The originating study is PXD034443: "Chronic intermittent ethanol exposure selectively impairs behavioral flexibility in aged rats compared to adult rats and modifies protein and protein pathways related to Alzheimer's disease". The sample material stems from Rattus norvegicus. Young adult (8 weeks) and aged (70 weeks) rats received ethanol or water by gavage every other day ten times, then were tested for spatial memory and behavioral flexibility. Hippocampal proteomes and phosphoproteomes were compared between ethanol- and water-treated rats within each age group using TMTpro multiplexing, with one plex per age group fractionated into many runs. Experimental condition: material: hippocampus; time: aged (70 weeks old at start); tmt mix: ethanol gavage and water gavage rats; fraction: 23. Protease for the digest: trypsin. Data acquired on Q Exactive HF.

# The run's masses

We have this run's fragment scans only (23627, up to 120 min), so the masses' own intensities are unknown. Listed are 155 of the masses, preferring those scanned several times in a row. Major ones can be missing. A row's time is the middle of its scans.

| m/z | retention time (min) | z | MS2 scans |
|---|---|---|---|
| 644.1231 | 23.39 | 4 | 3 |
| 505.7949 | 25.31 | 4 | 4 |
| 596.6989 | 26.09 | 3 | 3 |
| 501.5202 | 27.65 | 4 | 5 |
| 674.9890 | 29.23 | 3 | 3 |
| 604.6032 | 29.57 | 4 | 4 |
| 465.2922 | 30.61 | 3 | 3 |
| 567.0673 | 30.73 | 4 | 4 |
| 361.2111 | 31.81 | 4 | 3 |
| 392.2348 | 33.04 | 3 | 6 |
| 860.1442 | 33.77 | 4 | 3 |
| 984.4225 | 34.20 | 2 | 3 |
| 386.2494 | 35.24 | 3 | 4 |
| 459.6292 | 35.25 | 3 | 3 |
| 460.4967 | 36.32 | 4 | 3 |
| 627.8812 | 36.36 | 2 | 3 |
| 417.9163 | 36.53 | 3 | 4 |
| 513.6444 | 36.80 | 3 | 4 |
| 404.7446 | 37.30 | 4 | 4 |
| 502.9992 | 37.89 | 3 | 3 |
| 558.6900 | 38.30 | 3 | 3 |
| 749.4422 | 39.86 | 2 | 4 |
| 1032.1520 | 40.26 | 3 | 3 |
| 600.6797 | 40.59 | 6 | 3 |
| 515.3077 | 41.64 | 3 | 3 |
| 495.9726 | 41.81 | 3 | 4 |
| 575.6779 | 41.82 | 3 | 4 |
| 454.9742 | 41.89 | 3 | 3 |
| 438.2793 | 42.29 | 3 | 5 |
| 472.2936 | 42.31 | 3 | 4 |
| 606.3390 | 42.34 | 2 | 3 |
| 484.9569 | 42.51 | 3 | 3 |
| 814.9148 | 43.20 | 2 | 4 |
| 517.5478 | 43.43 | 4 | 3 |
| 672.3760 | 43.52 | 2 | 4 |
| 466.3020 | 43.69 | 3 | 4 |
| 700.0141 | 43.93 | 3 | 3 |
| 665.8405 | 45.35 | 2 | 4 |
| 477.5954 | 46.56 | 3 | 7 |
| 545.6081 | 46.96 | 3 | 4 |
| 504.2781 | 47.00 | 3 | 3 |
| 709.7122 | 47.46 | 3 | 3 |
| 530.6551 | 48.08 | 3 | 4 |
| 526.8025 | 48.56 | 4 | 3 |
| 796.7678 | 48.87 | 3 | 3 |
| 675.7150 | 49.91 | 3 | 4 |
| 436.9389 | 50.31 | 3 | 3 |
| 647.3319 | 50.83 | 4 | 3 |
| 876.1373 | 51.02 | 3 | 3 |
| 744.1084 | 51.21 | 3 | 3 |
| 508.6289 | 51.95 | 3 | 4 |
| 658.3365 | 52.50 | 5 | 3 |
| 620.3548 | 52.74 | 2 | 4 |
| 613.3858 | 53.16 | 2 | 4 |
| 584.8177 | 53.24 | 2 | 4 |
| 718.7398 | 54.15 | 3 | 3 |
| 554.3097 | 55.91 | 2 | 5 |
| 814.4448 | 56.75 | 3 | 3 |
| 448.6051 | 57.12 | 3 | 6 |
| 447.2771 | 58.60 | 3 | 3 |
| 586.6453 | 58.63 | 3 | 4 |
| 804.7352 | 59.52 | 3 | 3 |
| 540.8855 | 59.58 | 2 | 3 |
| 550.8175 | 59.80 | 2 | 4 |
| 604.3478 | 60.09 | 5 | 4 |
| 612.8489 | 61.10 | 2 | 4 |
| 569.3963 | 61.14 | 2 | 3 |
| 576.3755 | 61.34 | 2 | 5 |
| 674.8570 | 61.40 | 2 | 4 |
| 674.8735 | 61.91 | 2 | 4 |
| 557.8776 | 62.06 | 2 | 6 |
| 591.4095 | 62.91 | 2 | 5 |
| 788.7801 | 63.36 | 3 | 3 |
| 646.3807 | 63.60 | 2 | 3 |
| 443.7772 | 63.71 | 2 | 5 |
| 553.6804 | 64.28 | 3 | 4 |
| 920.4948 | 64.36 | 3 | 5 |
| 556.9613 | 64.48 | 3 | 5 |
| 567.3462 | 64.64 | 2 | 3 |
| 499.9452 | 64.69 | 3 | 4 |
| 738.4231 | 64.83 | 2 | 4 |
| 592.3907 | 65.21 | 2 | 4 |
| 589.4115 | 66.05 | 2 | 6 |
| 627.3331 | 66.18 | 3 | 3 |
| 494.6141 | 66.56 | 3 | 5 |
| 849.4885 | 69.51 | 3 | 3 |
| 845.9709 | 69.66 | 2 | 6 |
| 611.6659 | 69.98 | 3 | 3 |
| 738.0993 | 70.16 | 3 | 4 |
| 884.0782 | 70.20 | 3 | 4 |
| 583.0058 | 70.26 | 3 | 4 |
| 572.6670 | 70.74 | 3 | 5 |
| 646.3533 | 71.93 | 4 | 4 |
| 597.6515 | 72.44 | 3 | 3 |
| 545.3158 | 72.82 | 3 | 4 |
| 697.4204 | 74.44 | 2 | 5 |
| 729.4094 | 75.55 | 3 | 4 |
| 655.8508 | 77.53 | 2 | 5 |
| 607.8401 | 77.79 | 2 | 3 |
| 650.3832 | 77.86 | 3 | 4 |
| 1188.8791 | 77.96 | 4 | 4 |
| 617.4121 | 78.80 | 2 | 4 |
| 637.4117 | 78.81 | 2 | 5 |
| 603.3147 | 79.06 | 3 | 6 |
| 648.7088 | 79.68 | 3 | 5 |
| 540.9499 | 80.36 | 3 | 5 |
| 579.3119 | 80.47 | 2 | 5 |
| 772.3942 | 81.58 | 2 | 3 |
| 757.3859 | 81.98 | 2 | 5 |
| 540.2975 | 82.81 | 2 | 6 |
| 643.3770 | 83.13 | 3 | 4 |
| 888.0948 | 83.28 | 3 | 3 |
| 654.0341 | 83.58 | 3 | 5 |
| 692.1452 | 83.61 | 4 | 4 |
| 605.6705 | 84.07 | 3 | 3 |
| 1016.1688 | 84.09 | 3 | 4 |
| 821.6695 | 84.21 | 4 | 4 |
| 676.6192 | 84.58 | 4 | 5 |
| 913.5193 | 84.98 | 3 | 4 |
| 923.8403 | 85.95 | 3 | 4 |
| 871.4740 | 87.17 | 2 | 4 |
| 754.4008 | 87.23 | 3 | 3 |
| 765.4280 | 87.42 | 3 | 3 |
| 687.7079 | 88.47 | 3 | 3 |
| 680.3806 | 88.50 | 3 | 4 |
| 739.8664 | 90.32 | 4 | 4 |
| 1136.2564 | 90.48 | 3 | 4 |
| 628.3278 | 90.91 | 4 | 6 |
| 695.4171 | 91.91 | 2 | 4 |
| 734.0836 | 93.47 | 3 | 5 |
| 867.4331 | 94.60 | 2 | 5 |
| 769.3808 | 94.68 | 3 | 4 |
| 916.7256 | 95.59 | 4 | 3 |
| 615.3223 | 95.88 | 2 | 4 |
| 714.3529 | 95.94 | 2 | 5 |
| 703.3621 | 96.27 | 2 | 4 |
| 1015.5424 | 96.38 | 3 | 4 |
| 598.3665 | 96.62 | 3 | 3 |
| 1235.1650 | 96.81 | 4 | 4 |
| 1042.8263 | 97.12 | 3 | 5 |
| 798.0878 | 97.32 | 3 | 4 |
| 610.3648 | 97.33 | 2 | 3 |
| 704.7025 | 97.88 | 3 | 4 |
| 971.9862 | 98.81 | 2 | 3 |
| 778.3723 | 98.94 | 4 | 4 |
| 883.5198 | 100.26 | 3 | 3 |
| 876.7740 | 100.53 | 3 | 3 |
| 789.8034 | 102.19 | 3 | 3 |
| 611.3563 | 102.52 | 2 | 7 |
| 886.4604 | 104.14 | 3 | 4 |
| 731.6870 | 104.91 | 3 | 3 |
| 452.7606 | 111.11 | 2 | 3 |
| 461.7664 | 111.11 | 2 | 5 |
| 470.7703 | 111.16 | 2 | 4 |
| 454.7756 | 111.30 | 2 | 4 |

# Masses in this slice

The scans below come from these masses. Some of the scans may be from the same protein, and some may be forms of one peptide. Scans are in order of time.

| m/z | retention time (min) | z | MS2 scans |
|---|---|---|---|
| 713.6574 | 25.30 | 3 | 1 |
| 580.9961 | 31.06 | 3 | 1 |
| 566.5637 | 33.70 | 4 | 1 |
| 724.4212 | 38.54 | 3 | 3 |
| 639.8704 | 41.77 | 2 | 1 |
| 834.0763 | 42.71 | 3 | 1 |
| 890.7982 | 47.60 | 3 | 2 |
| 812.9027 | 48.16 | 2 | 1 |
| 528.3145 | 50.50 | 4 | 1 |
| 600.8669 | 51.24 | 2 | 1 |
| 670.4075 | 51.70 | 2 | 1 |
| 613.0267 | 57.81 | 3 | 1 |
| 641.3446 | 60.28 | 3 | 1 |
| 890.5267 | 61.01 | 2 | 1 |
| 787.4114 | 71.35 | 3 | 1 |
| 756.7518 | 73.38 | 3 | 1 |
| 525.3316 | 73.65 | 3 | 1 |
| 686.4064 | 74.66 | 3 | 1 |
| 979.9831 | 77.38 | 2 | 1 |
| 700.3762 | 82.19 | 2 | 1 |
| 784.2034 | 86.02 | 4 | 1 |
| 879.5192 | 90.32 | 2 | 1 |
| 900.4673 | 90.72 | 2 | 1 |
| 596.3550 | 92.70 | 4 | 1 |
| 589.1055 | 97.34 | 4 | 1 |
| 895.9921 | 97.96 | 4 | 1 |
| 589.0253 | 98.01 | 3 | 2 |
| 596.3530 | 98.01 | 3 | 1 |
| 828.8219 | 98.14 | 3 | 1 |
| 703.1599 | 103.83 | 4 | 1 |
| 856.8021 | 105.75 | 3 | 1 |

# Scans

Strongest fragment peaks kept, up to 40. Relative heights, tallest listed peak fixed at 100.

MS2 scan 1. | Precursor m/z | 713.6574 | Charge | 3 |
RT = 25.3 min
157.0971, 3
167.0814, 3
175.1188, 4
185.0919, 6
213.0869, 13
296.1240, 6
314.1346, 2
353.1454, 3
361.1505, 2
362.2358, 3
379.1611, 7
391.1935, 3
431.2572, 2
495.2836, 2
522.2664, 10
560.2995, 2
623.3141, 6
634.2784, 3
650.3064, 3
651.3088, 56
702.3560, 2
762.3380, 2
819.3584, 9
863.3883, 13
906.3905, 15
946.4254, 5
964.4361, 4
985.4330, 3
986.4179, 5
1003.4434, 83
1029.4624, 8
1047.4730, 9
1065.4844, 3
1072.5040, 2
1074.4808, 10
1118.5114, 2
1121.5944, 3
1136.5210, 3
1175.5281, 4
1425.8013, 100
First choice: (tmtpro)-GC(cam)EPDTTAPSGQNESER - firm, 99%
Protein: Voltage-dependent R-type calcium channel subunit alpha-1E (Cacna1e, Q07652)
Marked peaks: y1 at 175.12; y3 at 391.19; y5 at 634.28; y6 at 762.34; y7 at 819.36; y8 at 906.39; y9 at 1003.44; y10 at 1074.48; y11 at 1175.53; b1 at 362.24; b2 at 522.27; b3 at 651.31; b5 at 863.39; b6 at 964.44; b7 at 1065.48; b8 at 1136.52; y9-H2O at 985.43; y9-NH3 at 986.42; b6-H2O at 946.43; b7-H2O at 1047.47; b8-H2O at 1118.51; a3 at 623.31; internal PS-CO at 157.10; internal PS-H2O at 167.08; internal PS at 185.09; internal PD at 213.09; internal PDT-H2O at 296.12; internal PDT at 314.13

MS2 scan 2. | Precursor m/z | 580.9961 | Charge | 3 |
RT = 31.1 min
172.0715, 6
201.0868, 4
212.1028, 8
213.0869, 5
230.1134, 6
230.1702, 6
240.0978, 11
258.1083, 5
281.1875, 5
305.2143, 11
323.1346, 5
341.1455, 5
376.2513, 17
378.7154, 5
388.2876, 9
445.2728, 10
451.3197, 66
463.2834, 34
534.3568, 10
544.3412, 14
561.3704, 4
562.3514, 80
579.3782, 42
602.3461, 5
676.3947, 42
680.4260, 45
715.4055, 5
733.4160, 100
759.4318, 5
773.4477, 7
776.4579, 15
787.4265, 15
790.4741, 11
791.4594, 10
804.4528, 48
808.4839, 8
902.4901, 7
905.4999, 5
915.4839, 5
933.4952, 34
First choice: (tmtpro)-ASVNGAEQTQK(tmtpro) - firm, 99%
Protein: Tight junction protein ZO-1 (Tjp1, A0A0G2K2P5)
Marked peaks: y1 at 451.32; y2 at 579.38; y3 at 680.43; y4 at 808.48; b1 at 376.25; b2 at 463.28; b3 at 562.35; b4 at 676.39; b5 at 733.42; b6 at 804.45; b7 at 933.50; y2-H2O at 561.37; y4-H2O at 790.47; y4-NH3 at 791.46; b2-H2O at 445.27; b3-H2O at 544.34; b5-H2O at 715.41; b6-NH3 at 787.43; b7-H2O at 915.48; a3 at 534.36; a6 at 776.46; a7 at 905.50; internal NG at 172.07; internal AE at 201.09; internal QT-H2O at 212.10; internal QT at 230.11; internal EQ-H2O at 240.10; internal EQ at 258.11; cleaved tag at 305.21

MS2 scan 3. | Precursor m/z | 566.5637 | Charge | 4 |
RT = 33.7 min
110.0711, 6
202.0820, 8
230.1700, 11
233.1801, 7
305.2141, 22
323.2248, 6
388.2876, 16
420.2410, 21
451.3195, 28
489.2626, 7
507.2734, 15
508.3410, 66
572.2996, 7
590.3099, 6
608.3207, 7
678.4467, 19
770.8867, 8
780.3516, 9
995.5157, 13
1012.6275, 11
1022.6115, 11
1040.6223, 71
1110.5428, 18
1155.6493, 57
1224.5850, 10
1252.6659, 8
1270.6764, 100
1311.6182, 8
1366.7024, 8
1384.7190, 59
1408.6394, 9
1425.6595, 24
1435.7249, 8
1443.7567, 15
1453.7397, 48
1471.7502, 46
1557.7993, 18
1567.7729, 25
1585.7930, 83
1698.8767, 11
First choice: (tmtpro)-DSTK(tmtpro)DDNSNLGGK(tmtpro) - firm, 99%
Protein: Secretogranin-3 (Scg3, F1M7L6)
Marked peaks: y1 at 451.32; y2 at 508.34; y4 at 678.45; b1 at 420.24; b2 at 507.27; b3 at 608.32; b4 at 1040.62; b5 at 1155.65; b6 at 1270.68; b7 at 1384.72; b8 at 1471.75; b9 at 1585.79; b10 at 1698.88; b2-H2O at 489.26; b3-H2O at 590.31; b4-H2O at 1022.61; b6-H2O at 1252.67; b7-H2O at 1366.70; b8-H2O at 1453.74; b9-H2O at 1567.77; a4 at 1012.63; a8 at 1443.76; a9 at 1557.80; internal NS at 202.08; cleaved tag at 305.21

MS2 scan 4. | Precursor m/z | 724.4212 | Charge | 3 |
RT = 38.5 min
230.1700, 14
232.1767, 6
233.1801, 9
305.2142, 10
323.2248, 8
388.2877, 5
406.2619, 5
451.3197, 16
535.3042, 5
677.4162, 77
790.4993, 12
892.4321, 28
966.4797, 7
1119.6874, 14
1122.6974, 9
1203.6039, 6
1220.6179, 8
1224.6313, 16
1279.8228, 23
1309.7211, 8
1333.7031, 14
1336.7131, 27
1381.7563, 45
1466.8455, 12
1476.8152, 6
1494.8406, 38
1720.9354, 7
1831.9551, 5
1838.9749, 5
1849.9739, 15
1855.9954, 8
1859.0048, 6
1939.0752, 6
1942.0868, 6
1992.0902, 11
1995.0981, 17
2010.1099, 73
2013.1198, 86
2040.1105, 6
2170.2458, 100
First choice: (tmtpro)-TENQDGK(tmtpro)IPEK(tmtpro) - firm, 99%
Protein: Secretogranin-3 (Scg3, F1M7L6)
Marked peaks: y1 at 451.32; y3 at 677.42; y4 at 790.50; y6 at 1279.82; b1 at 406.26; b2 at 535.30; b5 at 892.43; b7 at 1381.76; b8 at 1494.84; b10 at 1720.94; a8 at 1466.85; cleaved tag at 305.21

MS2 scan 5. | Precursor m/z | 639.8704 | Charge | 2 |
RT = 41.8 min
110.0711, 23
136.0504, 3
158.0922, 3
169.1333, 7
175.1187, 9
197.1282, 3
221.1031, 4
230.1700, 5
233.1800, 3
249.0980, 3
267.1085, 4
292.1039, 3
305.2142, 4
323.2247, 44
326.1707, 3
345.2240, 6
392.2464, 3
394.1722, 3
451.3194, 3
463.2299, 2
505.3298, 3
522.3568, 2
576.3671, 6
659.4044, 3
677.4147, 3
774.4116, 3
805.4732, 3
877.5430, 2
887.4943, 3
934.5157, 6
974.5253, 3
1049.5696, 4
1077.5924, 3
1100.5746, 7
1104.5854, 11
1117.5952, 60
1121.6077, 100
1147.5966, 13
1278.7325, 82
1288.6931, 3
First choice: (tmtpro)-SLATQELGR - good, 90%
Protein: Plexin C1 (Plxnc1, A0A8I5ZKT8)
Marked peaks: y1 at 175.12; y3 at 345.22; y7 at 774.41; y8 at 887.49; b1 at 392.25; b2 at 505.33; b3 at 576.37; b4 at 677.41; b5 at 805.47; b6 at 934.52; y1-NH3 at 158.09; b4-H2O at 659.40; precursor at 1278.73; cleaved tag at 305.21

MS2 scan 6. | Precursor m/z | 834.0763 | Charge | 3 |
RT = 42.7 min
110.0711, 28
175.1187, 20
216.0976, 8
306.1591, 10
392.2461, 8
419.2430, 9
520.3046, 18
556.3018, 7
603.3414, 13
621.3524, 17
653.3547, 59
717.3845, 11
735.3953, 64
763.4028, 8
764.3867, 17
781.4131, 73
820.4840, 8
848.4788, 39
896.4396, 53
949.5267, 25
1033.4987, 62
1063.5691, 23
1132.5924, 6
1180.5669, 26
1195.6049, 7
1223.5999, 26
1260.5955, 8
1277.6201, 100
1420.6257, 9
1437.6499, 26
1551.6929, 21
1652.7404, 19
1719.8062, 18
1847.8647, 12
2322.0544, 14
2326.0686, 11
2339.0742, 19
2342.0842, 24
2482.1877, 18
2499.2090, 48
First choice: (tmtpro)-SQTNLTNC(cam)PFHDQPHLMR - firm, 99%
Protein: Cystatin-C (Cst3, P14841)
Marked peaks: y1 at 175.12; y2 at 306.16; y3 at 419.24; y4 at 556.30; y5 at 653.35; y6 at 781.41; y7 at 896.44; y8 at 1033.50; y9 at 1180.57; y10 at 1277.62; y11 at 1437.65; y12 at 1551.69; y13 at 1652.74; b1 at 392.25; b2 at 520.30; b3 at 621.35; b4 at 735.40; b5 at 848.48; b6 at 949.53; b7 at 1063.57; b8 at 1223.60; b12 at 1719.81; b13 at 1847.86; y6-NH3 at 764.39; y10-NH3 at 1260.60; y11-NH3 at 1420.63; b3-H2O at 603.34; b4-H2O at 717.38; a5 at 820.48; a8 at 1195.60; internal TN at 216.10; H immonium at 110.07

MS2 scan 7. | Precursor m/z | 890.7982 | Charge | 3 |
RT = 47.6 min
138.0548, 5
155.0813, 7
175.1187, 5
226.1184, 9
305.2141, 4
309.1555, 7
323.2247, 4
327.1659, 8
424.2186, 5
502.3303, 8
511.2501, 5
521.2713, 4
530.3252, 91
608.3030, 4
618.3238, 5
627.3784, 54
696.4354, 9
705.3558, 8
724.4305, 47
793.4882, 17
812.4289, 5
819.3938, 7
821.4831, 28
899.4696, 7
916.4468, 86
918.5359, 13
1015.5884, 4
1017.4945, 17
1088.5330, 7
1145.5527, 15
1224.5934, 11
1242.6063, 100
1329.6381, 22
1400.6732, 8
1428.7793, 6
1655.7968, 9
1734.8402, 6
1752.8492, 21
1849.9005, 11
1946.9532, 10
First choice: no confident match

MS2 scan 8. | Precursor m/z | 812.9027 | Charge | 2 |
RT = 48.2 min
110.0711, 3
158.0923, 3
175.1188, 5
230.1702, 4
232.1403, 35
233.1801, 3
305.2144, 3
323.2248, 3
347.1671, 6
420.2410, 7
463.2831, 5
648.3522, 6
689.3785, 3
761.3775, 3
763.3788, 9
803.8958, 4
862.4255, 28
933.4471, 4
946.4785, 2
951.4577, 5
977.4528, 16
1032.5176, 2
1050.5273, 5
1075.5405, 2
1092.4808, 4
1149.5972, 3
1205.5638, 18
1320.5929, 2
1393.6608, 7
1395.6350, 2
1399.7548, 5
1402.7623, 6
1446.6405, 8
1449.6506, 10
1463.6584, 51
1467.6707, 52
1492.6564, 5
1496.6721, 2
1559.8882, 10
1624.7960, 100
First choice: (tmtpro)-DLDDTSVVEDGR - firm, 99%
Protein: Plexin-D1 (Plxnd1, D4AA77)
Marked peaks: y1 at 175.12; y2 at 232.14; y3 at 347.17; y7 at 761.38; y8 at 862.43; y9 at 977.45; y10 at 1092.48; y11 at 1205.56; b1 at 420.24; b3 at 648.35; b4 at 763.38; b6 at 951.46; b7 at 1050.53; b8 at 1149.60; b10 at 1393.66; y1-NH3 at 158.09; b6-H2O at 933.45; b7-H2O at 1032.52; precursor-H2O++ at 803.90; precursor at 1624.80; cleaved tag at 305.21

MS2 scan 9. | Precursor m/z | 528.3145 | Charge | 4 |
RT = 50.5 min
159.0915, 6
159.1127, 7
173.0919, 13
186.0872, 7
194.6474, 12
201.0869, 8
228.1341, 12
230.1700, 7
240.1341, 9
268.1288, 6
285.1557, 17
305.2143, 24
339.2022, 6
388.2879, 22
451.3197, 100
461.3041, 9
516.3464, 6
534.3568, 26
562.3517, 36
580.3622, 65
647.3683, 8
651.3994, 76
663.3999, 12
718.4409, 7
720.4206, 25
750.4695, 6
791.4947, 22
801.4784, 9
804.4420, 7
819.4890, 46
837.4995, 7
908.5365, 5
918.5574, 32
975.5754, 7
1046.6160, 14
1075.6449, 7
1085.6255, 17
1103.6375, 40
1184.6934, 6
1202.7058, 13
First choice: TK(tmtpro)EGVVQGVASVAEK(tmtpro) - firm, 99%
Protein: Beta-synuclein (Sncb, Q63754)
Marked peaks: y1 at 451.32; y2 at 580.36; y3 at 651.40; y4 at 750.47; y5 at 837.50; y6 at 908.54; b2 at 534.36; b3 at 663.40; b4 at 720.42; b5 at 819.49; b6 at 918.56; b7 at 1046.62; b8 at 1103.64; b9 at 1202.71; y2-H2O at 562.35; b2-H2O at 516.35; b5-H2O at 801.48; b8-H2O at 1085.63; b9-H2O at 1184.69; a5 at 791.49; a8 at 1075.64; internal AE-CO at 173.09; internal QG at 186.09; internal AE at 201.09; internal VQ at 228.13; internal VQG at 285.16; internal K(tmtpro)EGV at 718.44; cleaved tag at 305.21

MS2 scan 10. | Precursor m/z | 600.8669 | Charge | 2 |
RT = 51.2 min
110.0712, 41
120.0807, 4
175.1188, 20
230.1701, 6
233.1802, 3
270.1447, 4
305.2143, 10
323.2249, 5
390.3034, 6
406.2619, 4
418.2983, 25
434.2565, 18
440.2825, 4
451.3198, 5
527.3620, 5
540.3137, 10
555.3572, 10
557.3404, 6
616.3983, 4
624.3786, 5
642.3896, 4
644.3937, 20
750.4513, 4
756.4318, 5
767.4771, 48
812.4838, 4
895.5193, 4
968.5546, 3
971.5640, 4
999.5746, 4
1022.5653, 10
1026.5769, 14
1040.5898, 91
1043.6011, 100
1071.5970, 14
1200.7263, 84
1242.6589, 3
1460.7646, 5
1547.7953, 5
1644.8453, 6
First choice: (tmtpro)-EPLPATLR - firm, 98%
Protein: tRNA (cytosine(34)-C(5))-methyltransferase (Nsun2, D4A3S8)
Marked peaks: y1 at 175.12; y5 at 557.34; y7 at 767.48; b1 at 434.26; b3 at 644.39; b5 at 812.48; y5-NH3 at 540.31; y7-NH3 at 750.45; b6-H2O at 895.52; a1 at 406.26; a3 at 616.40; precursor at 1200.73; internal PAT at 270.14; cleaved tag at 305.21

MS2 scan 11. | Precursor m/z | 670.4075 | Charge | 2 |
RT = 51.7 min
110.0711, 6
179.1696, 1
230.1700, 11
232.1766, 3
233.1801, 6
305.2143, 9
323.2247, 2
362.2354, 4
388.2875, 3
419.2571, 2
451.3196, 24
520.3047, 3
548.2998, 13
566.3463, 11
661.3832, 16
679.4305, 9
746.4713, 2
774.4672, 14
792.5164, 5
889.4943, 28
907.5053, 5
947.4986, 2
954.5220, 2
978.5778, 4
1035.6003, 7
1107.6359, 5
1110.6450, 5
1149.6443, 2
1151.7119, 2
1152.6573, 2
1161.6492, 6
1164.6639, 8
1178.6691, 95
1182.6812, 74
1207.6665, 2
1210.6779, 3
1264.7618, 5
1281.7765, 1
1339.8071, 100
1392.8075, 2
First choice: (tmtpro)-GGELLDK(tmtpro) - firm, 99%
Protein: a variant or close relative of Ribosomal protein S6 kinase (Rps6ka2, A0A8I6AWJ2)
Marked peaks: y1 at 451.32; y2 at 566.35; y3 at 679.43; y4 at 792.52; y6 at 978.58; b1 at 362.24; b2 at 419.26; b3 at 548.30; b4 at 661.38; b5 at 774.47; b6 at 889.49; a3 at 520.30; a5 at 746.47; precursor at 1339.81; cleaved tag at 305.21

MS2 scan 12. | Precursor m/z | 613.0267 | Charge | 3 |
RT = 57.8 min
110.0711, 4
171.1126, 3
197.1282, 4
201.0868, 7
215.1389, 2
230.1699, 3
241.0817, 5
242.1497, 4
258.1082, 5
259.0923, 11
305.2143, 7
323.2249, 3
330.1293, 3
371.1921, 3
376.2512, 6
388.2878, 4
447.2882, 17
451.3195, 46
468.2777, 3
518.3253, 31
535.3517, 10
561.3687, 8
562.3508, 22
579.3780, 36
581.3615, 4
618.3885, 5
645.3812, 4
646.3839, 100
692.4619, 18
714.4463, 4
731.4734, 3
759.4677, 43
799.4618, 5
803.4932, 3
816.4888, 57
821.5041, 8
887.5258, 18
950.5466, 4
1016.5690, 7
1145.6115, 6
First choice: (tmtpro)-AAAQLGAEELQK(tmtpro) - firm, 99%
Protein: Golgin subfamily A member 2 (Golga2, Q62839)
Marked peaks: y1 at 451.32; y2 at 579.38; y3 at 692.46; y4 at 821.50; y5 at 950.55; b1 at 376.25; b2 at 447.29; b3 at 518.33; b4 at 646.38; b5 at 759.47; b6 at 816.49; b7 at 887.53; b8 at 1016.57; b9 at 1145.61; y2-H2O at 561.37; y2-NH3 at 562.35; y4-H2O at 803.49; b6-NH3 at 799.46; a4 at 618.39; a5 at 731.47; internal LG at 171.11; internal AE at 201.09; internal EE-H2O at 241.08; internal QL at 242.15; internal GAE at 258.11; internal EE at 259.09; internal AEE at 330.13; internal ELQ at 371.19; cleaved tag at 305.21

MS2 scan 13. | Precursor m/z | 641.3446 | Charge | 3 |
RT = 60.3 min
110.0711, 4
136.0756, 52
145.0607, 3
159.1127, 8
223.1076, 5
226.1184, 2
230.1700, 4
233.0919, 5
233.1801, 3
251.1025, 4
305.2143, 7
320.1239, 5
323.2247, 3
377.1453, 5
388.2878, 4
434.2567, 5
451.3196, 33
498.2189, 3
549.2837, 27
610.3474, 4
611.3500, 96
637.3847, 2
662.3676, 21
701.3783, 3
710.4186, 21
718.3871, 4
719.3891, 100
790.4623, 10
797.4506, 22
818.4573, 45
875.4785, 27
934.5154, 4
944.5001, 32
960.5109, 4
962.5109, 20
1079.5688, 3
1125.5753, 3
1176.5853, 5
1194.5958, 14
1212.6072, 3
First choice: (tmtpro)-EDIGVGSYSVC(cam)K(tmtpro) - firm, 99%
Protein: Ribosomal protein S6 kinase (Rps6ka2, A0A8I6AWJ2)
Marked peaks: y1 at 451.32; y2 at 611.35; y3 at 710.42; y4 at 797.45; y5 at 960.51; b1 at 434.26; b2 at 549.28; b3 at 662.37; b4 at 719.39; b5 at 818.46; b6 at 875.48; b7 at 962.51; b8 at 1125.58; b9 at 1212.61; b4-H2O at 701.38; b7-H2O at 944.50; b9-H2O at 1194.60; a5 at 790.46; a7 at 934.52; internal GS at 145.06; internal SY-CO at 223.11; internal SY-H2O at 233.09; internal SY at 251.10; Y immonium at 136.08; cleaved tag at 305.21

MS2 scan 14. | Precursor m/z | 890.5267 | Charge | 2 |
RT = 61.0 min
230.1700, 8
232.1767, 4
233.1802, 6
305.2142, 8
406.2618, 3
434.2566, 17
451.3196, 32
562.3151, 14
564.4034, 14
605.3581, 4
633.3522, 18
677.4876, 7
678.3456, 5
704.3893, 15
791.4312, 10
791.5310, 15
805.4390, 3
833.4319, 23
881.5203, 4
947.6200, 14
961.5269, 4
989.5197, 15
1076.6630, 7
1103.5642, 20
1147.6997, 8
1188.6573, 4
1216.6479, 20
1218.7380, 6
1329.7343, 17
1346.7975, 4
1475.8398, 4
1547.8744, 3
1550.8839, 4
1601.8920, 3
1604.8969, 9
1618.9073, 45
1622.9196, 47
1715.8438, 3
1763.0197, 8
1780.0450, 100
First choice: (tmtpro)-EQAAEGVNLIK(tmtpro) - firm, 99%
Protein: Mitochondrial ribosomal protein S22 (Mrps22, Q0D2L2)
Marked peaks: y1 at 451.32; y2 at 564.40; y3 at 677.49; y4 at 791.53; y6 at 947.62; y7 at 1076.66; y8 at 1147.70; y9 at 1218.74; y10 at 1346.80; b1 at 434.26; b2 at 562.32; b3 at 633.35; b4 at 704.39; b5 at 833.43; b7 at 989.52; b8 at 1103.56; b9 at 1216.65; b10 at 1329.73; a1 at 406.26; a3 at 605.36; a5 at 805.44; a7 at 961.53; a9 at 1188.66; precursor-H2O++ at 881.52; precursor at 1780.05; cleaved tag at 305.21

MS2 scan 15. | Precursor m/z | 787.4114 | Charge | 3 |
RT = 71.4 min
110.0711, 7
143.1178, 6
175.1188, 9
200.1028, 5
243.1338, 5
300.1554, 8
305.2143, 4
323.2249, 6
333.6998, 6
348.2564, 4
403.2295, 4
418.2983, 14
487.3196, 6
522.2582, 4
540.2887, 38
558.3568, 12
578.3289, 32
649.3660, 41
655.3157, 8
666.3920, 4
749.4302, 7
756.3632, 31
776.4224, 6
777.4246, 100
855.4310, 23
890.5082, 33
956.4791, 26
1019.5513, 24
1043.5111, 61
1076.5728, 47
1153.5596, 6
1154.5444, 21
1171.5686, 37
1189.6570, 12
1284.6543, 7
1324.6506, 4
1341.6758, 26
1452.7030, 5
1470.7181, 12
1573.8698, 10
First choice: (tmtpro)-LC(cam)AQLEGLQSTVTDHVER - firm, 99%
Protein: Enhancer of mRNA-decapping protein 4 (Edc4, Q3ZAV8)
Marked peaks: y1 at 175.12; y3 at 403.23; y4 at 540.29; y5 at 655.32; y6 at 756.36; y7 at 855.43; y8 at 956.48; y9 at 1043.51; y9++ at 522.26; y10 at 1171.57; y11 at 1284.65; y12 at 1341.68; y13 at 1470.72; b1 at 418.30; b2 at 578.33; b3 at 649.37; b4 at 777.42; b5 at 890.51; b6 at 1019.55; b7 at 1076.57; b8 at 1189.66; y10-H2O at 1153.56; y10-NH3 at 1154.54; y12-NH3 at 1324.65; y13-H2O at 1452.70; a4 at 749.43; internal AQ at 200.10; internal LE at 243.13; internal LEG at 300.16; H immonium at 110.07; cleaved tag at 305.21

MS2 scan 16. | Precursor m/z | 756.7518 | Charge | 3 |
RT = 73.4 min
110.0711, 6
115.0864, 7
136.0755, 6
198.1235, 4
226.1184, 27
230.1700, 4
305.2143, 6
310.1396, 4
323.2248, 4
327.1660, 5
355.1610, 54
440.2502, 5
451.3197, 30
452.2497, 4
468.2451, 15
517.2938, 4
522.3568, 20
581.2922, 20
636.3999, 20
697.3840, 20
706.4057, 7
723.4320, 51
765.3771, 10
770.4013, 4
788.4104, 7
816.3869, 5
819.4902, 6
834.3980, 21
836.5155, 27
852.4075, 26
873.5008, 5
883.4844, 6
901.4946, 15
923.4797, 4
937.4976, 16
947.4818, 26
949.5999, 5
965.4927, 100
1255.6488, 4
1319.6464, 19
First choice: (tmtpro)-M(ox)EPSSLPQEIISNAK(tmtpro) - firm, 99%
Protein: Voltage-dependent R-type calcium channel subunit alpha-1E (Cacna1e, Q07652)
Marked peaks: y1 at 451.32; y2 at 522.36; y3 at 636.40; y4 at 723.43; y5 at 836.52; y6 at 949.60; b1 at 452.25; b2 at 581.29; b4 at 765.38; b5 at 852.41; b6 at 965.49; b9 at 1319.65; y4-NH3 at 706.41; y5-NH3 at 819.49; b2-CH4SO at 517.29; b5-CH4SO at 788.41; b5-H2O at 834.40; b6-CH4SO at 901.49; b6-H2O at 947.48; b9-CH4SO at 1255.65; a6 at 937.50; internal PQ-CO at 198.12; internal PQ at 226.12; internal PQE at 355.16; internal LPQE at 468.25; cleaved tag at 305.21

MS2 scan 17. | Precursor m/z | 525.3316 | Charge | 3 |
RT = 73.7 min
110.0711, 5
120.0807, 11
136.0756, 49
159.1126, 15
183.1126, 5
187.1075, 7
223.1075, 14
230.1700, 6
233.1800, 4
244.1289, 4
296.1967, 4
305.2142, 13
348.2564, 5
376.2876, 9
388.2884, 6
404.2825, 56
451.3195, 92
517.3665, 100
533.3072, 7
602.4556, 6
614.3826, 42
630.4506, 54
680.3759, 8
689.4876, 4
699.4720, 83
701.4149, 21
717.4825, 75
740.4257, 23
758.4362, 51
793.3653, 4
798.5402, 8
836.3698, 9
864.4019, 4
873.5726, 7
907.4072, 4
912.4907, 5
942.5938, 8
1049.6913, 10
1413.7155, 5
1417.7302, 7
First choice: (tmtpro)-VLISVGSYK(tmtpro) - firm, 99%
Protein: SMCR8-C9orf72 complex subunit (Smcr8, D3ZJR6)
Marked peaks: y1 at 451.32; y2 at 614.38; y3 at 701.41; y4 at 758.44; b1 at 404.28; b2 at 517.37; b3 at 630.45; b4 at 717.48; b6 at 873.57; y4-H2O at 740.43; b4-H2O at 699.47; b5-H2O at 798.54; b7-H2O at 942.59; a1 at 376.29; a3 at 602.46; a4 at 689.49; internal SV-CO at 159.11; internal SV at 187.11; internal SVG at 244.13; Y immonium at 136.08; cleaved tag at 305.21

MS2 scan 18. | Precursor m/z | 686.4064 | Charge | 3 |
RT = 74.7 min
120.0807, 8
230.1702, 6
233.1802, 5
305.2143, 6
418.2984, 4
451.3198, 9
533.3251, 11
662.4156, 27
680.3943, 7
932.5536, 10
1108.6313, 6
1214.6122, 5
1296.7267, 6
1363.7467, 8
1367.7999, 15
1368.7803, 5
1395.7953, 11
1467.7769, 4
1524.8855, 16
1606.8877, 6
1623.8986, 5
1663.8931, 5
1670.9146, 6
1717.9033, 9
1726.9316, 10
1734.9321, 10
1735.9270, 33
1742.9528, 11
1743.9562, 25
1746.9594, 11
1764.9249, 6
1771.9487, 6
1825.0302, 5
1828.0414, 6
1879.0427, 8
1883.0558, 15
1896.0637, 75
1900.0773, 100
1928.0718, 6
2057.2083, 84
First choice: (tmtpro)-LDFLRPYSVPNK(tmtpro) - firm, 99%
Protein: Proteasome subunit beta type-7 (Psmb7, Q9JHW0)
Marked peaks: y1 at 451.32; y3 at 662.42; y7 at 1108.63; y10 at 1524.89; b1 at 418.30; b2 at 533.33; b3 at 680.39; b8 at 1296.73; b9 at 1395.80; b11 at 1606.89; b5-NH3 at 932.55; a9 at 1367.80; precursor at 2057.21; F immonium at 120.08; cleaved tag at 305.21

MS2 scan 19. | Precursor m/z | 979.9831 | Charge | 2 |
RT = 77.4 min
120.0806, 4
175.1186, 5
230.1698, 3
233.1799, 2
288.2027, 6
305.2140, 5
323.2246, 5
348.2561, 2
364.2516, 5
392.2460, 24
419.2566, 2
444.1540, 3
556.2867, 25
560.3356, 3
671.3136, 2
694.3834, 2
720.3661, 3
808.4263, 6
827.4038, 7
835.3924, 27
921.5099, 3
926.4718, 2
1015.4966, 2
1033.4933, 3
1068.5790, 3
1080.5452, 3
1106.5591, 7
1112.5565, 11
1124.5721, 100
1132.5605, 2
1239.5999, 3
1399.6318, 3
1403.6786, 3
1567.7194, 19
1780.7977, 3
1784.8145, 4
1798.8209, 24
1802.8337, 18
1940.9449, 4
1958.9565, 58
First choice: (tmtpro)-SPAC(cam)DPTVGVDFFSR - firm, 99%
Protein: small monomeric GTPase (Rab39a, D3ZZP2)
Marked peaks: y1 at 175.12; y4 at 556.29; y5 at 671.31; y7 at 827.40; y8 at 926.47; y10 at 1124.57; y11 at 1239.60; y12 at 1399.63; y14 at 1567.72; b1 at 392.25; b3 at 560.34; b4 at 720.37; b5 at 835.39; b7 at 1033.49; b8 at 1132.56; b11 at 1403.68; y10-H2O at 1106.56; a1 at 364.25; precursor at 1958.96; internal PAC(cam)D at 444.15; F immonium at 120.08; cleaved tag at 305.21

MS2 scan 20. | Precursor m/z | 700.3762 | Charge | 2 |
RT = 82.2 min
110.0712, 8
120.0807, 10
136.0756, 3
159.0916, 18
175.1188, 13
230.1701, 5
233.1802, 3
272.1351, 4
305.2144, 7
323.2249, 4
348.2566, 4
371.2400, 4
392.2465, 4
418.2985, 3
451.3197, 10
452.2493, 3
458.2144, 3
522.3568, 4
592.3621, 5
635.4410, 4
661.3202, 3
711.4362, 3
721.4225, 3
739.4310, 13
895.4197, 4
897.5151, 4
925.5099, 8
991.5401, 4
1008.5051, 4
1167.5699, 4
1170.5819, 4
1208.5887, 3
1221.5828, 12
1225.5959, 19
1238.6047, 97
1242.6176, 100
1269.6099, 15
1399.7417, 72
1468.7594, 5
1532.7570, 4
First choice: (tmtpro)-SLSFWWNR - firm, 99%
Protein: BMP/retinoic acid-inducible neural-specific protein 2 (Brinp2, Q8K1M8)
Marked peaks: y1 at 175.12; y4 at 661.32; y6 at 895.42; y7 at 1008.51; b1 at 392.25; b3 at 592.36; b4 at 739.43; b5 at 925.51; y2-NH3 at 272.14; y3-NH3 at 458.21; b4-H2O at 721.42; a4 at 711.44; a5 at 897.52; precursor at 1399.74; F immonium at 120.08; W immonium at 159.09; cleaved tag at 305.21

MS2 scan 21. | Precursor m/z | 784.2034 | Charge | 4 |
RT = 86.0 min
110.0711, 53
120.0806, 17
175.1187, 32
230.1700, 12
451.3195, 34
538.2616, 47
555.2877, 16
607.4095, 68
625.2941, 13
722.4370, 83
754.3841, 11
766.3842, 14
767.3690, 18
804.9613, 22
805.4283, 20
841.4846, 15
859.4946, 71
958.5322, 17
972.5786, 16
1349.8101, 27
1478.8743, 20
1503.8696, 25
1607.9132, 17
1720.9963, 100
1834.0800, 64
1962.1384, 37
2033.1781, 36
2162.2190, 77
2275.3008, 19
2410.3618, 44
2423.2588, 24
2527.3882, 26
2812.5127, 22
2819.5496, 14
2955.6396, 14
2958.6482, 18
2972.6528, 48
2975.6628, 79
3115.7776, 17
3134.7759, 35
First choice: (tmtpro)-EIEELK(tmtpro)QELIQAEIHN(deam)GVK(tmtpro) - firm, 99%
Protein: Aminoacyl tRNA synthetase complex-interacting multifunctional protein 1 (Aimp1, Q4G079)
Marked peaks: y1 at 451.32; y3 at 607.41; y4 at 722.44; y5 at 859.49; y6 at 972.58; b4 at 805.43; b7 at 1478.87; b8 at 1607.91; b9 at 1721.00; b10 at 1834.08; b11 at 1962.14; b12 at 2033.18; b13 at 2162.22; b14 at 2275.30; b16 at 2527.39; H immonium at 110.07

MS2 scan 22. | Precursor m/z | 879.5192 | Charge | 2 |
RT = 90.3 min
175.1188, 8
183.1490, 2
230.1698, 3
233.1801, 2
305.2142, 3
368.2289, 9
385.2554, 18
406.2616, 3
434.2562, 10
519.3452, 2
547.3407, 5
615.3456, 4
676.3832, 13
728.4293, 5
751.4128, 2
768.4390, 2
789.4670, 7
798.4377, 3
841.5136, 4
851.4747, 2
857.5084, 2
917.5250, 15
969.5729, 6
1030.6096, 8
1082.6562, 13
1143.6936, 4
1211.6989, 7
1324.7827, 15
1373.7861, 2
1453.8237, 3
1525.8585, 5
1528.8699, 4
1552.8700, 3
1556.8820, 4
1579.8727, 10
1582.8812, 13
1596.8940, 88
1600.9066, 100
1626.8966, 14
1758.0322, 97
First choice: (tmtpro)-ELELQILTEPIR - firm, 99%
Protein: Rho guanine nucleotide exchange factor 7 (Arhgef7, O55043)
Marked peaks: y1 at 175.12; y3 at 385.26; y5 at 615.35; y6 at 728.43; y7 at 841.51; y8 at 969.57; y9 at 1082.66; y10 at 1211.70; y11 at 1324.78; b1 at 434.26; b2 at 547.34; b3 at 676.38; b4 at 789.47; b5 at 917.53; b6 at 1030.61; b7 at 1143.69; b9 at 1373.79; y3-NH3 at 368.23; a1 at 406.26; a2 at 519.35; precursor at 1758.03; cleaved tag at 305.21

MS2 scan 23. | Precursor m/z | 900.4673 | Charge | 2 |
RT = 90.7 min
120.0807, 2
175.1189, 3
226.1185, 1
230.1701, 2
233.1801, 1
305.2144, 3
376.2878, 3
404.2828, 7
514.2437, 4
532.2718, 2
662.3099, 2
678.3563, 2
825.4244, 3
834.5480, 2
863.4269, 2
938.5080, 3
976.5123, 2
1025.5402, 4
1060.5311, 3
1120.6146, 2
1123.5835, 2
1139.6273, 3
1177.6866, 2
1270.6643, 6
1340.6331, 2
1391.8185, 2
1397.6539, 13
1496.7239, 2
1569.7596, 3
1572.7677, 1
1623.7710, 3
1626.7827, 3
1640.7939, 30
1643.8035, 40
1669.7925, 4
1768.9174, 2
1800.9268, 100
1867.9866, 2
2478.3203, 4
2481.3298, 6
First choice: (tmtpro)-VGGC(cam)FLSLMPQMR - good, 90%
Protein: Rho guanine nucleotide exchange factor 7 (Arhgef7, O55043)
Marked peaks: y1 at 175.12; y5 at 662.31; b1 at 404.28; b4 at 678.36; b5 at 825.42; b6 at 938.51; b7 at 1025.54; y4-NH3 at 514.24; b8-H2O at 1120.61; a1 at 376.29; F immonium at 120.08; cleaved tag at 305.21

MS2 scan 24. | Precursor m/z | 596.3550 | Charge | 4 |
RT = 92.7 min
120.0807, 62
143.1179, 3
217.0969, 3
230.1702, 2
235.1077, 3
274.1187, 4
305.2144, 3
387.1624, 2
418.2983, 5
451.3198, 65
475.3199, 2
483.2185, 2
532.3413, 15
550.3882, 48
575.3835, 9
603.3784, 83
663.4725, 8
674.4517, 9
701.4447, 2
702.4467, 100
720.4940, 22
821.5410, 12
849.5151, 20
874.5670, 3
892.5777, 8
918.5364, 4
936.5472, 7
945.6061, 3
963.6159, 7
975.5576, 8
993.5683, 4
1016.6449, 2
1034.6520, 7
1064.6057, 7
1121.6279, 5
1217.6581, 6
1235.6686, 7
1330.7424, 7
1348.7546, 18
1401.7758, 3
First choice: (tmtpro)-LGGAVFSGAGNIAAATGLVK(tmtpro) - firm, 99%
Protein: Beta-synuclein (Sncb, Q63754)
Marked peaks: y1 at 451.32; y2 at 550.39; y3 at 663.47; y4 at 720.49; y5 at 821.54; y6 at 892.58; y7 at 963.62; y8 at 1034.65; b1 at 418.30; b2 at 475.32; b3 at 532.34; b4 at 603.38; b5 at 702.45; b6 at 849.52; b7 at 936.55; b8 at 993.57; b9 at 1064.61; b10 at 1121.63; b11 at 1235.67; b12 at 1348.75; y6-H2O at 874.57; y7-H2O at 945.61; y8-H2O at 1016.64; b7-H2O at 918.54; b8-H2O at 975.56; b11-H2O at 1217.66; b12-H2O at 1330.74; b13-H2O at 1401.78; a4 at 575.38; a5 at 674.45; internal FS-H2O at 217.10; internal FS at 235.11; F immonium at 120.08; cleaved tag at 305.21

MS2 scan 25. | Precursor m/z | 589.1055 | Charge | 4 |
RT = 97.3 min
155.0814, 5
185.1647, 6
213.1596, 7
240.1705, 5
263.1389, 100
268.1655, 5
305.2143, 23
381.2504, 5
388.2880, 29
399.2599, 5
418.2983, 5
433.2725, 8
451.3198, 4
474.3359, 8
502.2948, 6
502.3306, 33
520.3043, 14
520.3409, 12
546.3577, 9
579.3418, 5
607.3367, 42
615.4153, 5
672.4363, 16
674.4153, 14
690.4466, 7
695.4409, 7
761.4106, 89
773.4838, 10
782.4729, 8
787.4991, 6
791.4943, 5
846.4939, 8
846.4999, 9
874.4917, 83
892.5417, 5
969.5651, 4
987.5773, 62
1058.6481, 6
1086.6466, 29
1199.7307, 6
First choice: (tmtpro)-GASSPGILVLTTGLSK(tmtpro)PF - firm, 99%
Protein: Rho guanine nucleotide exchange factor 7 (Arhgef7, O55043)
Marked peaks: y2 at 263.14; y3 at 695.44; y4 at 782.47; b2 at 433.27; b3 at 520.30; b4 at 607.34; b6 at 761.41; b7 at 874.49; b8 at 987.58; b9 at 1086.65; b10 at 1199.73; b3-H2O at 502.29; b8-H2O at 969.57; a4 at 579.34; a7 at 846.50; a9 at 1058.65; internal PG at 155.08; internal LV-CO at 185.16; internal LV at 213.16; internal PGI at 268.17; internal PGIL at 381.25; internal SK(tmtpro)-H2O at 502.33; internal SK(tmtpro) at 520.34; internal GLSK(tmtpro) at 690.45; cleaved tag at 305.21

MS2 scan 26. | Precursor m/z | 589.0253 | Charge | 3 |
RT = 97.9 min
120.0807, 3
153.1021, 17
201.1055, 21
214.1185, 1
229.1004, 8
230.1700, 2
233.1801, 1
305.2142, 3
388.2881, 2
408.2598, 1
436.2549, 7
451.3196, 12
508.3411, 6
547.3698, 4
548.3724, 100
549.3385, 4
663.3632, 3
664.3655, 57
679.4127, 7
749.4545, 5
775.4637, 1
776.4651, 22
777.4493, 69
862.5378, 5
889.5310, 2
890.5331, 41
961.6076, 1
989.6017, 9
First choice: (tmtpro)-MLDLLVPMPK(tmtpro) - firm, 99%
Protein: Voltage-dependent R-type calcium channel subunit alpha-1E (Cacna1e, Q07652)
Marked peaks: y1 at 451.32; y2 at 548.37; y3 at 679.41; y4 at 776.47; b1 at 436.25; b2 at 549.34; b3 at 664.37; b4 at 777.45; b5 at 890.53; b6 at 989.60; a1 at 408.26; a4 at 749.45; a5 at 862.54; a6 at 961.61; internal PM-CO at 201.11; internal PM at 229.10; cleaved tag at 305.21

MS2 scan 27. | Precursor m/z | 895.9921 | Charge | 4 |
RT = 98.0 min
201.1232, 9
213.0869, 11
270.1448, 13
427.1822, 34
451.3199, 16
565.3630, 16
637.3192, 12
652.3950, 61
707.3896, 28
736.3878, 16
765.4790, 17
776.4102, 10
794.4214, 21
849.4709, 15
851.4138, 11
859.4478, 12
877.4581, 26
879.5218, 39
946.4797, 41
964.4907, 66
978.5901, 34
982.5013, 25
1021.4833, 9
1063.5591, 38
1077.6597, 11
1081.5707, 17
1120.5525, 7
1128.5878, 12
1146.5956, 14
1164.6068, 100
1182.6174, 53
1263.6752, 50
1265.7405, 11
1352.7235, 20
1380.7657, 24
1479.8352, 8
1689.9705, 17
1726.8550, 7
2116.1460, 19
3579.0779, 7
First choice: (tmtpro)-ATTESTSVTVAIPDVDPLVDSTVVNISNK(tmtpro) - firm, 99%
Protein: Voltage-dependent R-type calcium channel subunit alpha-1E (Cacna1e, Q07652)
Marked peaks: y1 at 451.32; y2 at 565.36; y3 at 652.40; y4 at 765.48; y5 at 879.52; y6 at 978.59; y7 at 1077.66; y9 at 1265.74; y10 at 1380.77; y11 at 1479.84; y13 at 1689.97; y17 at 2116.15; b4 at 707.39; b5 at 794.42; b7 at 982.50; b8 at 1081.57; b9 at 1182.62; b11 at 1352.72; b5-H2O at 776.41; b6-H2O at 877.46; b7-H2O at 964.49; b8-H2O at 1063.56; b9-H2O at 1164.61; b10-H2O at 1263.68; internal VT at 201.12; internal PD at 213.09; internal PDVD at 427.18; internal PDVDPL at 637.32

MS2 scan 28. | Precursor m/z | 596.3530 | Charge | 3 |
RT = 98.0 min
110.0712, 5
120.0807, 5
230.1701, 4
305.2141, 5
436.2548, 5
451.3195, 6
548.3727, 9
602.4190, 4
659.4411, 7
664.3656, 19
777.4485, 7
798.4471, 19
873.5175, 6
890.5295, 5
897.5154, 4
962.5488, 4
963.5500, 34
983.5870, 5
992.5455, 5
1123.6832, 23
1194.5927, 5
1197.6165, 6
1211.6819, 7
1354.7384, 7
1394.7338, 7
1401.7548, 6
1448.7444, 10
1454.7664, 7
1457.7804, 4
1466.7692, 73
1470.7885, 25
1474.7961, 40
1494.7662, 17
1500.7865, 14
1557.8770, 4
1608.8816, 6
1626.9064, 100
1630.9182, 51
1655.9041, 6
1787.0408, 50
First choice: unknown

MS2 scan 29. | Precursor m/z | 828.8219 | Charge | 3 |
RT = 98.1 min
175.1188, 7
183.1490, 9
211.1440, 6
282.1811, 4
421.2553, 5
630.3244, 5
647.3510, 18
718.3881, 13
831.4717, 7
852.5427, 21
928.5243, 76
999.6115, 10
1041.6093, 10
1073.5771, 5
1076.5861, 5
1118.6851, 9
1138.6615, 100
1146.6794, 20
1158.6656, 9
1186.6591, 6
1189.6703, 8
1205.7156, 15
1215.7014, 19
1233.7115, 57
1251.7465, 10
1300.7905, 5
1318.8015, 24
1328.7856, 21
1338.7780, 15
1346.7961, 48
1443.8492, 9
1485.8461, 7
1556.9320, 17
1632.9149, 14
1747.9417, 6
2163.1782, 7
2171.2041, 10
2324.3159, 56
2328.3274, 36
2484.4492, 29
First choice: (tmtpro)-K(tmtpro)DFFSLPLPLAPEFVR - firm, 99%
Protein: BMP/retinoic acid-inducible neural-specific protein 2 (Brinp2, Q8K1M8)
Marked peaks: y1 at 175.12; y3 at 421.26; y5 at 647.35; y6 at 718.39; y7 at 831.47; y8 at 928.52; y9 at 1041.61; y10 at 1138.66; y11 at 1251.75; y12 at 1338.78; y13 at 1485.85; y14 at 1632.91; y15 at 1747.94; b2 at 852.54; b3 at 999.61; b4 at 1146.68; b5 at 1233.71; b6 at 1346.80; b7 at 1443.85; b8 at 1556.93; y5-NH3 at 630.32; b5-H2O at 1215.70; b6-H2O at 1328.79; a4 at 1118.69; a5 at 1205.72; a6 at 1318.80; precursor at 2484.45; internal LP-CO at 183.15; internal LP at 211.14; internal PLA at 282.18

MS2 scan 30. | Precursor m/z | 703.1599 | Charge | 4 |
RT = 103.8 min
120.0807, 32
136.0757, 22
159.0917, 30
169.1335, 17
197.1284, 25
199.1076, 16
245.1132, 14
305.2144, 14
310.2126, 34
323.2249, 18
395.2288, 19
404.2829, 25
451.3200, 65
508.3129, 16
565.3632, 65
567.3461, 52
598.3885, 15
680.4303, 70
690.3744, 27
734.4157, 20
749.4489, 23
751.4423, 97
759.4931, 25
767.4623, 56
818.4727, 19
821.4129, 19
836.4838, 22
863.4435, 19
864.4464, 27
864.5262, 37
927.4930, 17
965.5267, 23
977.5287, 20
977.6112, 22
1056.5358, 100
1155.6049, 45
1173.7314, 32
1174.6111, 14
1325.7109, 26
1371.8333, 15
First choice: (tmtpro)-VYLSC(cam)EVIGIPTPVLIWNK(tmtpro) - firm, 99%
Protein: Insulin-like growth factor binding protein 7 (Igfbp7, F1M9B2)
Marked peaks: y1 at 451.32; y2 at 565.36; y3 at 751.44; y4 at 864.53; y5 at 977.61; y7 at 1173.73; y9 at 1371.83; b1 at 404.28; b2 at 567.35; b3 at 680.43; b4 at 767.46; b5 at 927.49; b6 at 1056.54; b7 at 1155.60; b9 at 1325.71; y3-NH3 at 734.42; b4-H2O at 749.45; internal PV-CO at 169.13; internal PV at 197.13; internal PT at 199.11; internal PVL at 310.21; internal PTPV at 395.23; internal PTPVL at 508.31; Y immonium at 136.08; W immonium at 159.09; cleaved tag at 305.21

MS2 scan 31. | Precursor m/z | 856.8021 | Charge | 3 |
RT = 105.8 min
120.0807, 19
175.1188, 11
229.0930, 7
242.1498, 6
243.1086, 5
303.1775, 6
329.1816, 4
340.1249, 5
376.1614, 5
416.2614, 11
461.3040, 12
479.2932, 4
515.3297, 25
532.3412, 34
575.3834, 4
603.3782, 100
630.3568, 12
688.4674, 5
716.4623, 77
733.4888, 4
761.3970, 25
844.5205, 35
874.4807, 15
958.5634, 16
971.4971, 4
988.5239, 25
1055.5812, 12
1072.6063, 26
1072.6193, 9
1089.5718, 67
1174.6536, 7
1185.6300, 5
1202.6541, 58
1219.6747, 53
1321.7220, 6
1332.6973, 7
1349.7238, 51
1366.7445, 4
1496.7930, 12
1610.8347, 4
First choice: (tmtpro)-GVAALQNNFFITNLMDVLQR - firm, 99%
Protein: Tripartite motif-containing protein 2 (Trim2, D3ZQG6)
Marked peaks: y1 at 175.12; y2 at 303.18; y3 at 416.26; y4 at 515.33; y5 at 630.36; y6 at 761.40; y7 at 874.48; y8 at 988.52; y9 at 1089.57; y10 at 1202.65; y11 at 1349.72; y12 at 1496.79; y13 at 1610.83; b2 at 461.30; b3 at 532.34; b4 at 603.38; b5 at 716.46; b6 at 844.52; b7 at 958.56; b8 at 1072.61; b9 at 1219.67; b10 at 1366.74; y8-NH3 at 971.50; y10-NH3 at 1185.63; y11-NH3 at 1332.70; b8-NH3 at 1055.58; a4 at 575.38; a5 at 688.47; internal NN at 229.09; internal LQ at 242.15; internal QN at 243.11; internal ITN at 329.18; internal NNF at 376.16; F immonium at 120.08

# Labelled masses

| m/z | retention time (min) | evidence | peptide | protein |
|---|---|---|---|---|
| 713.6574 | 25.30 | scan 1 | (tmtpro)-GC(cam)EPDTTAPSGQNESER | Cacna1e |
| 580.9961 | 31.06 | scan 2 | (tmtpro)-ASVNGAEQTQK(tmtpro) | Tjp1 |
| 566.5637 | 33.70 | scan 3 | (tmtpro)-DSTK(tmtpro)DDNSNLGGK(tmtpro) | Scg3 |
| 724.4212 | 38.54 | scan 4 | (tmtpro)-TENQDGK(tmtpro)IPEK(tmtpro) | Scg3 |
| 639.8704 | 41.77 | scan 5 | (tmtpro)-SLATQELGR | Plxnc1 |
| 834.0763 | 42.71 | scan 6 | (tmtpro)-SQTNLTNC(cam)PFHDQPHLMR | Cst3 |
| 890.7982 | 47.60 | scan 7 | unknown | - |
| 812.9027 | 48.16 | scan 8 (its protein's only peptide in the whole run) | (tmtpro)-DLDDTSVVEDGR | Plxnd1 (rests on one peptide) |
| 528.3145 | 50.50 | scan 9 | TK(tmtpro)EGVVQGVASVAEK(tmtpro) | Sncb |
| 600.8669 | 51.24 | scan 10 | (tmtpro)-EPLPATLR | Nsun2 |
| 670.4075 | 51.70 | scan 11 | (tmtpro)-GGELLDK(tmtpro) | a variant or close relative of Rps6ka2 |
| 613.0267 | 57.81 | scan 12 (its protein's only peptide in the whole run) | (tmtpro)-AAAQLGAEELQK(tmtpro) | Golga2 (rests on one peptide) |
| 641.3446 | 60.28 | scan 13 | (tmtpro)-EDIGVGSYSVC(cam)K(tmtpro) | Rps6ka2 |
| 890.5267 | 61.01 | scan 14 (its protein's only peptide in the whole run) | (tmtpro)-EQAAEGVNLIK(tmtpro) | Mrps22 (rests on one peptide) |
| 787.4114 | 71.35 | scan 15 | (tmtpro)-LC(cam)AQLEGLQSTVTDHVER | Edc4 |
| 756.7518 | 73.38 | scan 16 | (tmtpro)-M(ox)EPSSLPQEIISNAK(tmtpro) | Cacna1e |
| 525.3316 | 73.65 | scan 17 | (tmtpro)-VLISVGSYK(tmtpro) | Smcr8 |
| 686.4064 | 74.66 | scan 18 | (tmtpro)-LDFLRPYSVPNK(tmtpro) | Psmb7 |
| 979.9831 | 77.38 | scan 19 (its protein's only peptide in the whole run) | (tmtpro)-SPAC(cam)DPTVGVDFFSR | Rab39a (rests on one peptide) |
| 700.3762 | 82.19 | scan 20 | (tmtpro)-SLSFWWNR | Brinp2 |
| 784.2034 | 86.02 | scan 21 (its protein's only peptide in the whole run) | (tmtpro)-EIEELK(tmtpro)QELIQAEIHN(deam)GVK(tmtpro) | Aimp1 (rests on one peptide) |
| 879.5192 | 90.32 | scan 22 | (tmtpro)-ELELQILTEPIR | Arhgef7 |
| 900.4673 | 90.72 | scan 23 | (tmtpro)-VGGC(cam)FLSLMPQMR | Arhgef7 |
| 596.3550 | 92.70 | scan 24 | (tmtpro)-LGGAVFSGAGNIAAATGLVK(tmtpro) | Sncb |
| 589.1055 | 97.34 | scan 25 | (tmtpro)-GASSPGILVLTTGLSK(tmtpro)PF | Arhgef7 |
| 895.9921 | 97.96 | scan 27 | (tmtpro)-ATTESTSVTVAIPDVDPLVDSTVVNISNK(tmtpro) | Cacna1e |
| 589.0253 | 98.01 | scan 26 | (tmtpro)-MLDLLVPMPK(tmtpro) | Cacna1e |
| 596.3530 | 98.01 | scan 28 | unknown | - |
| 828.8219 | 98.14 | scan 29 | (tmtpro)-K(tmtpro)DFFSLPLPLAPEFVR | Brinp2 |
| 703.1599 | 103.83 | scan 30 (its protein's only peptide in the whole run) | (tmtpro)-VYLSC(cam)EVIGIPTPVLIWNK(tmtpro) | Igfbp7 (rests on one peptide) |
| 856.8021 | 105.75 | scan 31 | (tmtpro)-GVAALQNNFFITNLMDVLQR | Trim2 |

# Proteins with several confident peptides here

- Scans 1, 16, 26 and 27: 4 peptides of Voltage-dependent R-type calcium channel subunit alpha-1E (Cacna1e, Q07652). These scans cover residues 1015-1043, 1629-1645, 1802-1811 and 1854-1868 of its 2222 residues.
- Scans 3 and 4: 2 peptides of Secretogranin-3 (Scg3, F1M7L6). These scans cover residues 222-232 and 388-400 of its 471 residues.
- Scans 9 and 24: 2 peptides of Beta-synuclein (Sncb, Q63754). These scans cover residues 44-58 and 66-85 of its 137 residues.
- Scans 11 and 13: 2 peptides of Ribosomal protein S6 kinase (Rps6ka2, A0A8I6AWJ2) or of its close relatives.
- Scans 20 and 29: 2 peptides of BMP/retinoic acid-inducible neural-specific protein 2 (Brinp2, Q8K1M8). These scans cover residues 105-120 and 413-420 of its 783 residues.
- Scans 22, 23 and 25: 3 peptides of Rho guanine nucleotide exchange factor 7 (Arhgef7, O55043). These scans cover residues 168-180, 212-229 and 278-289 of its 646 residues.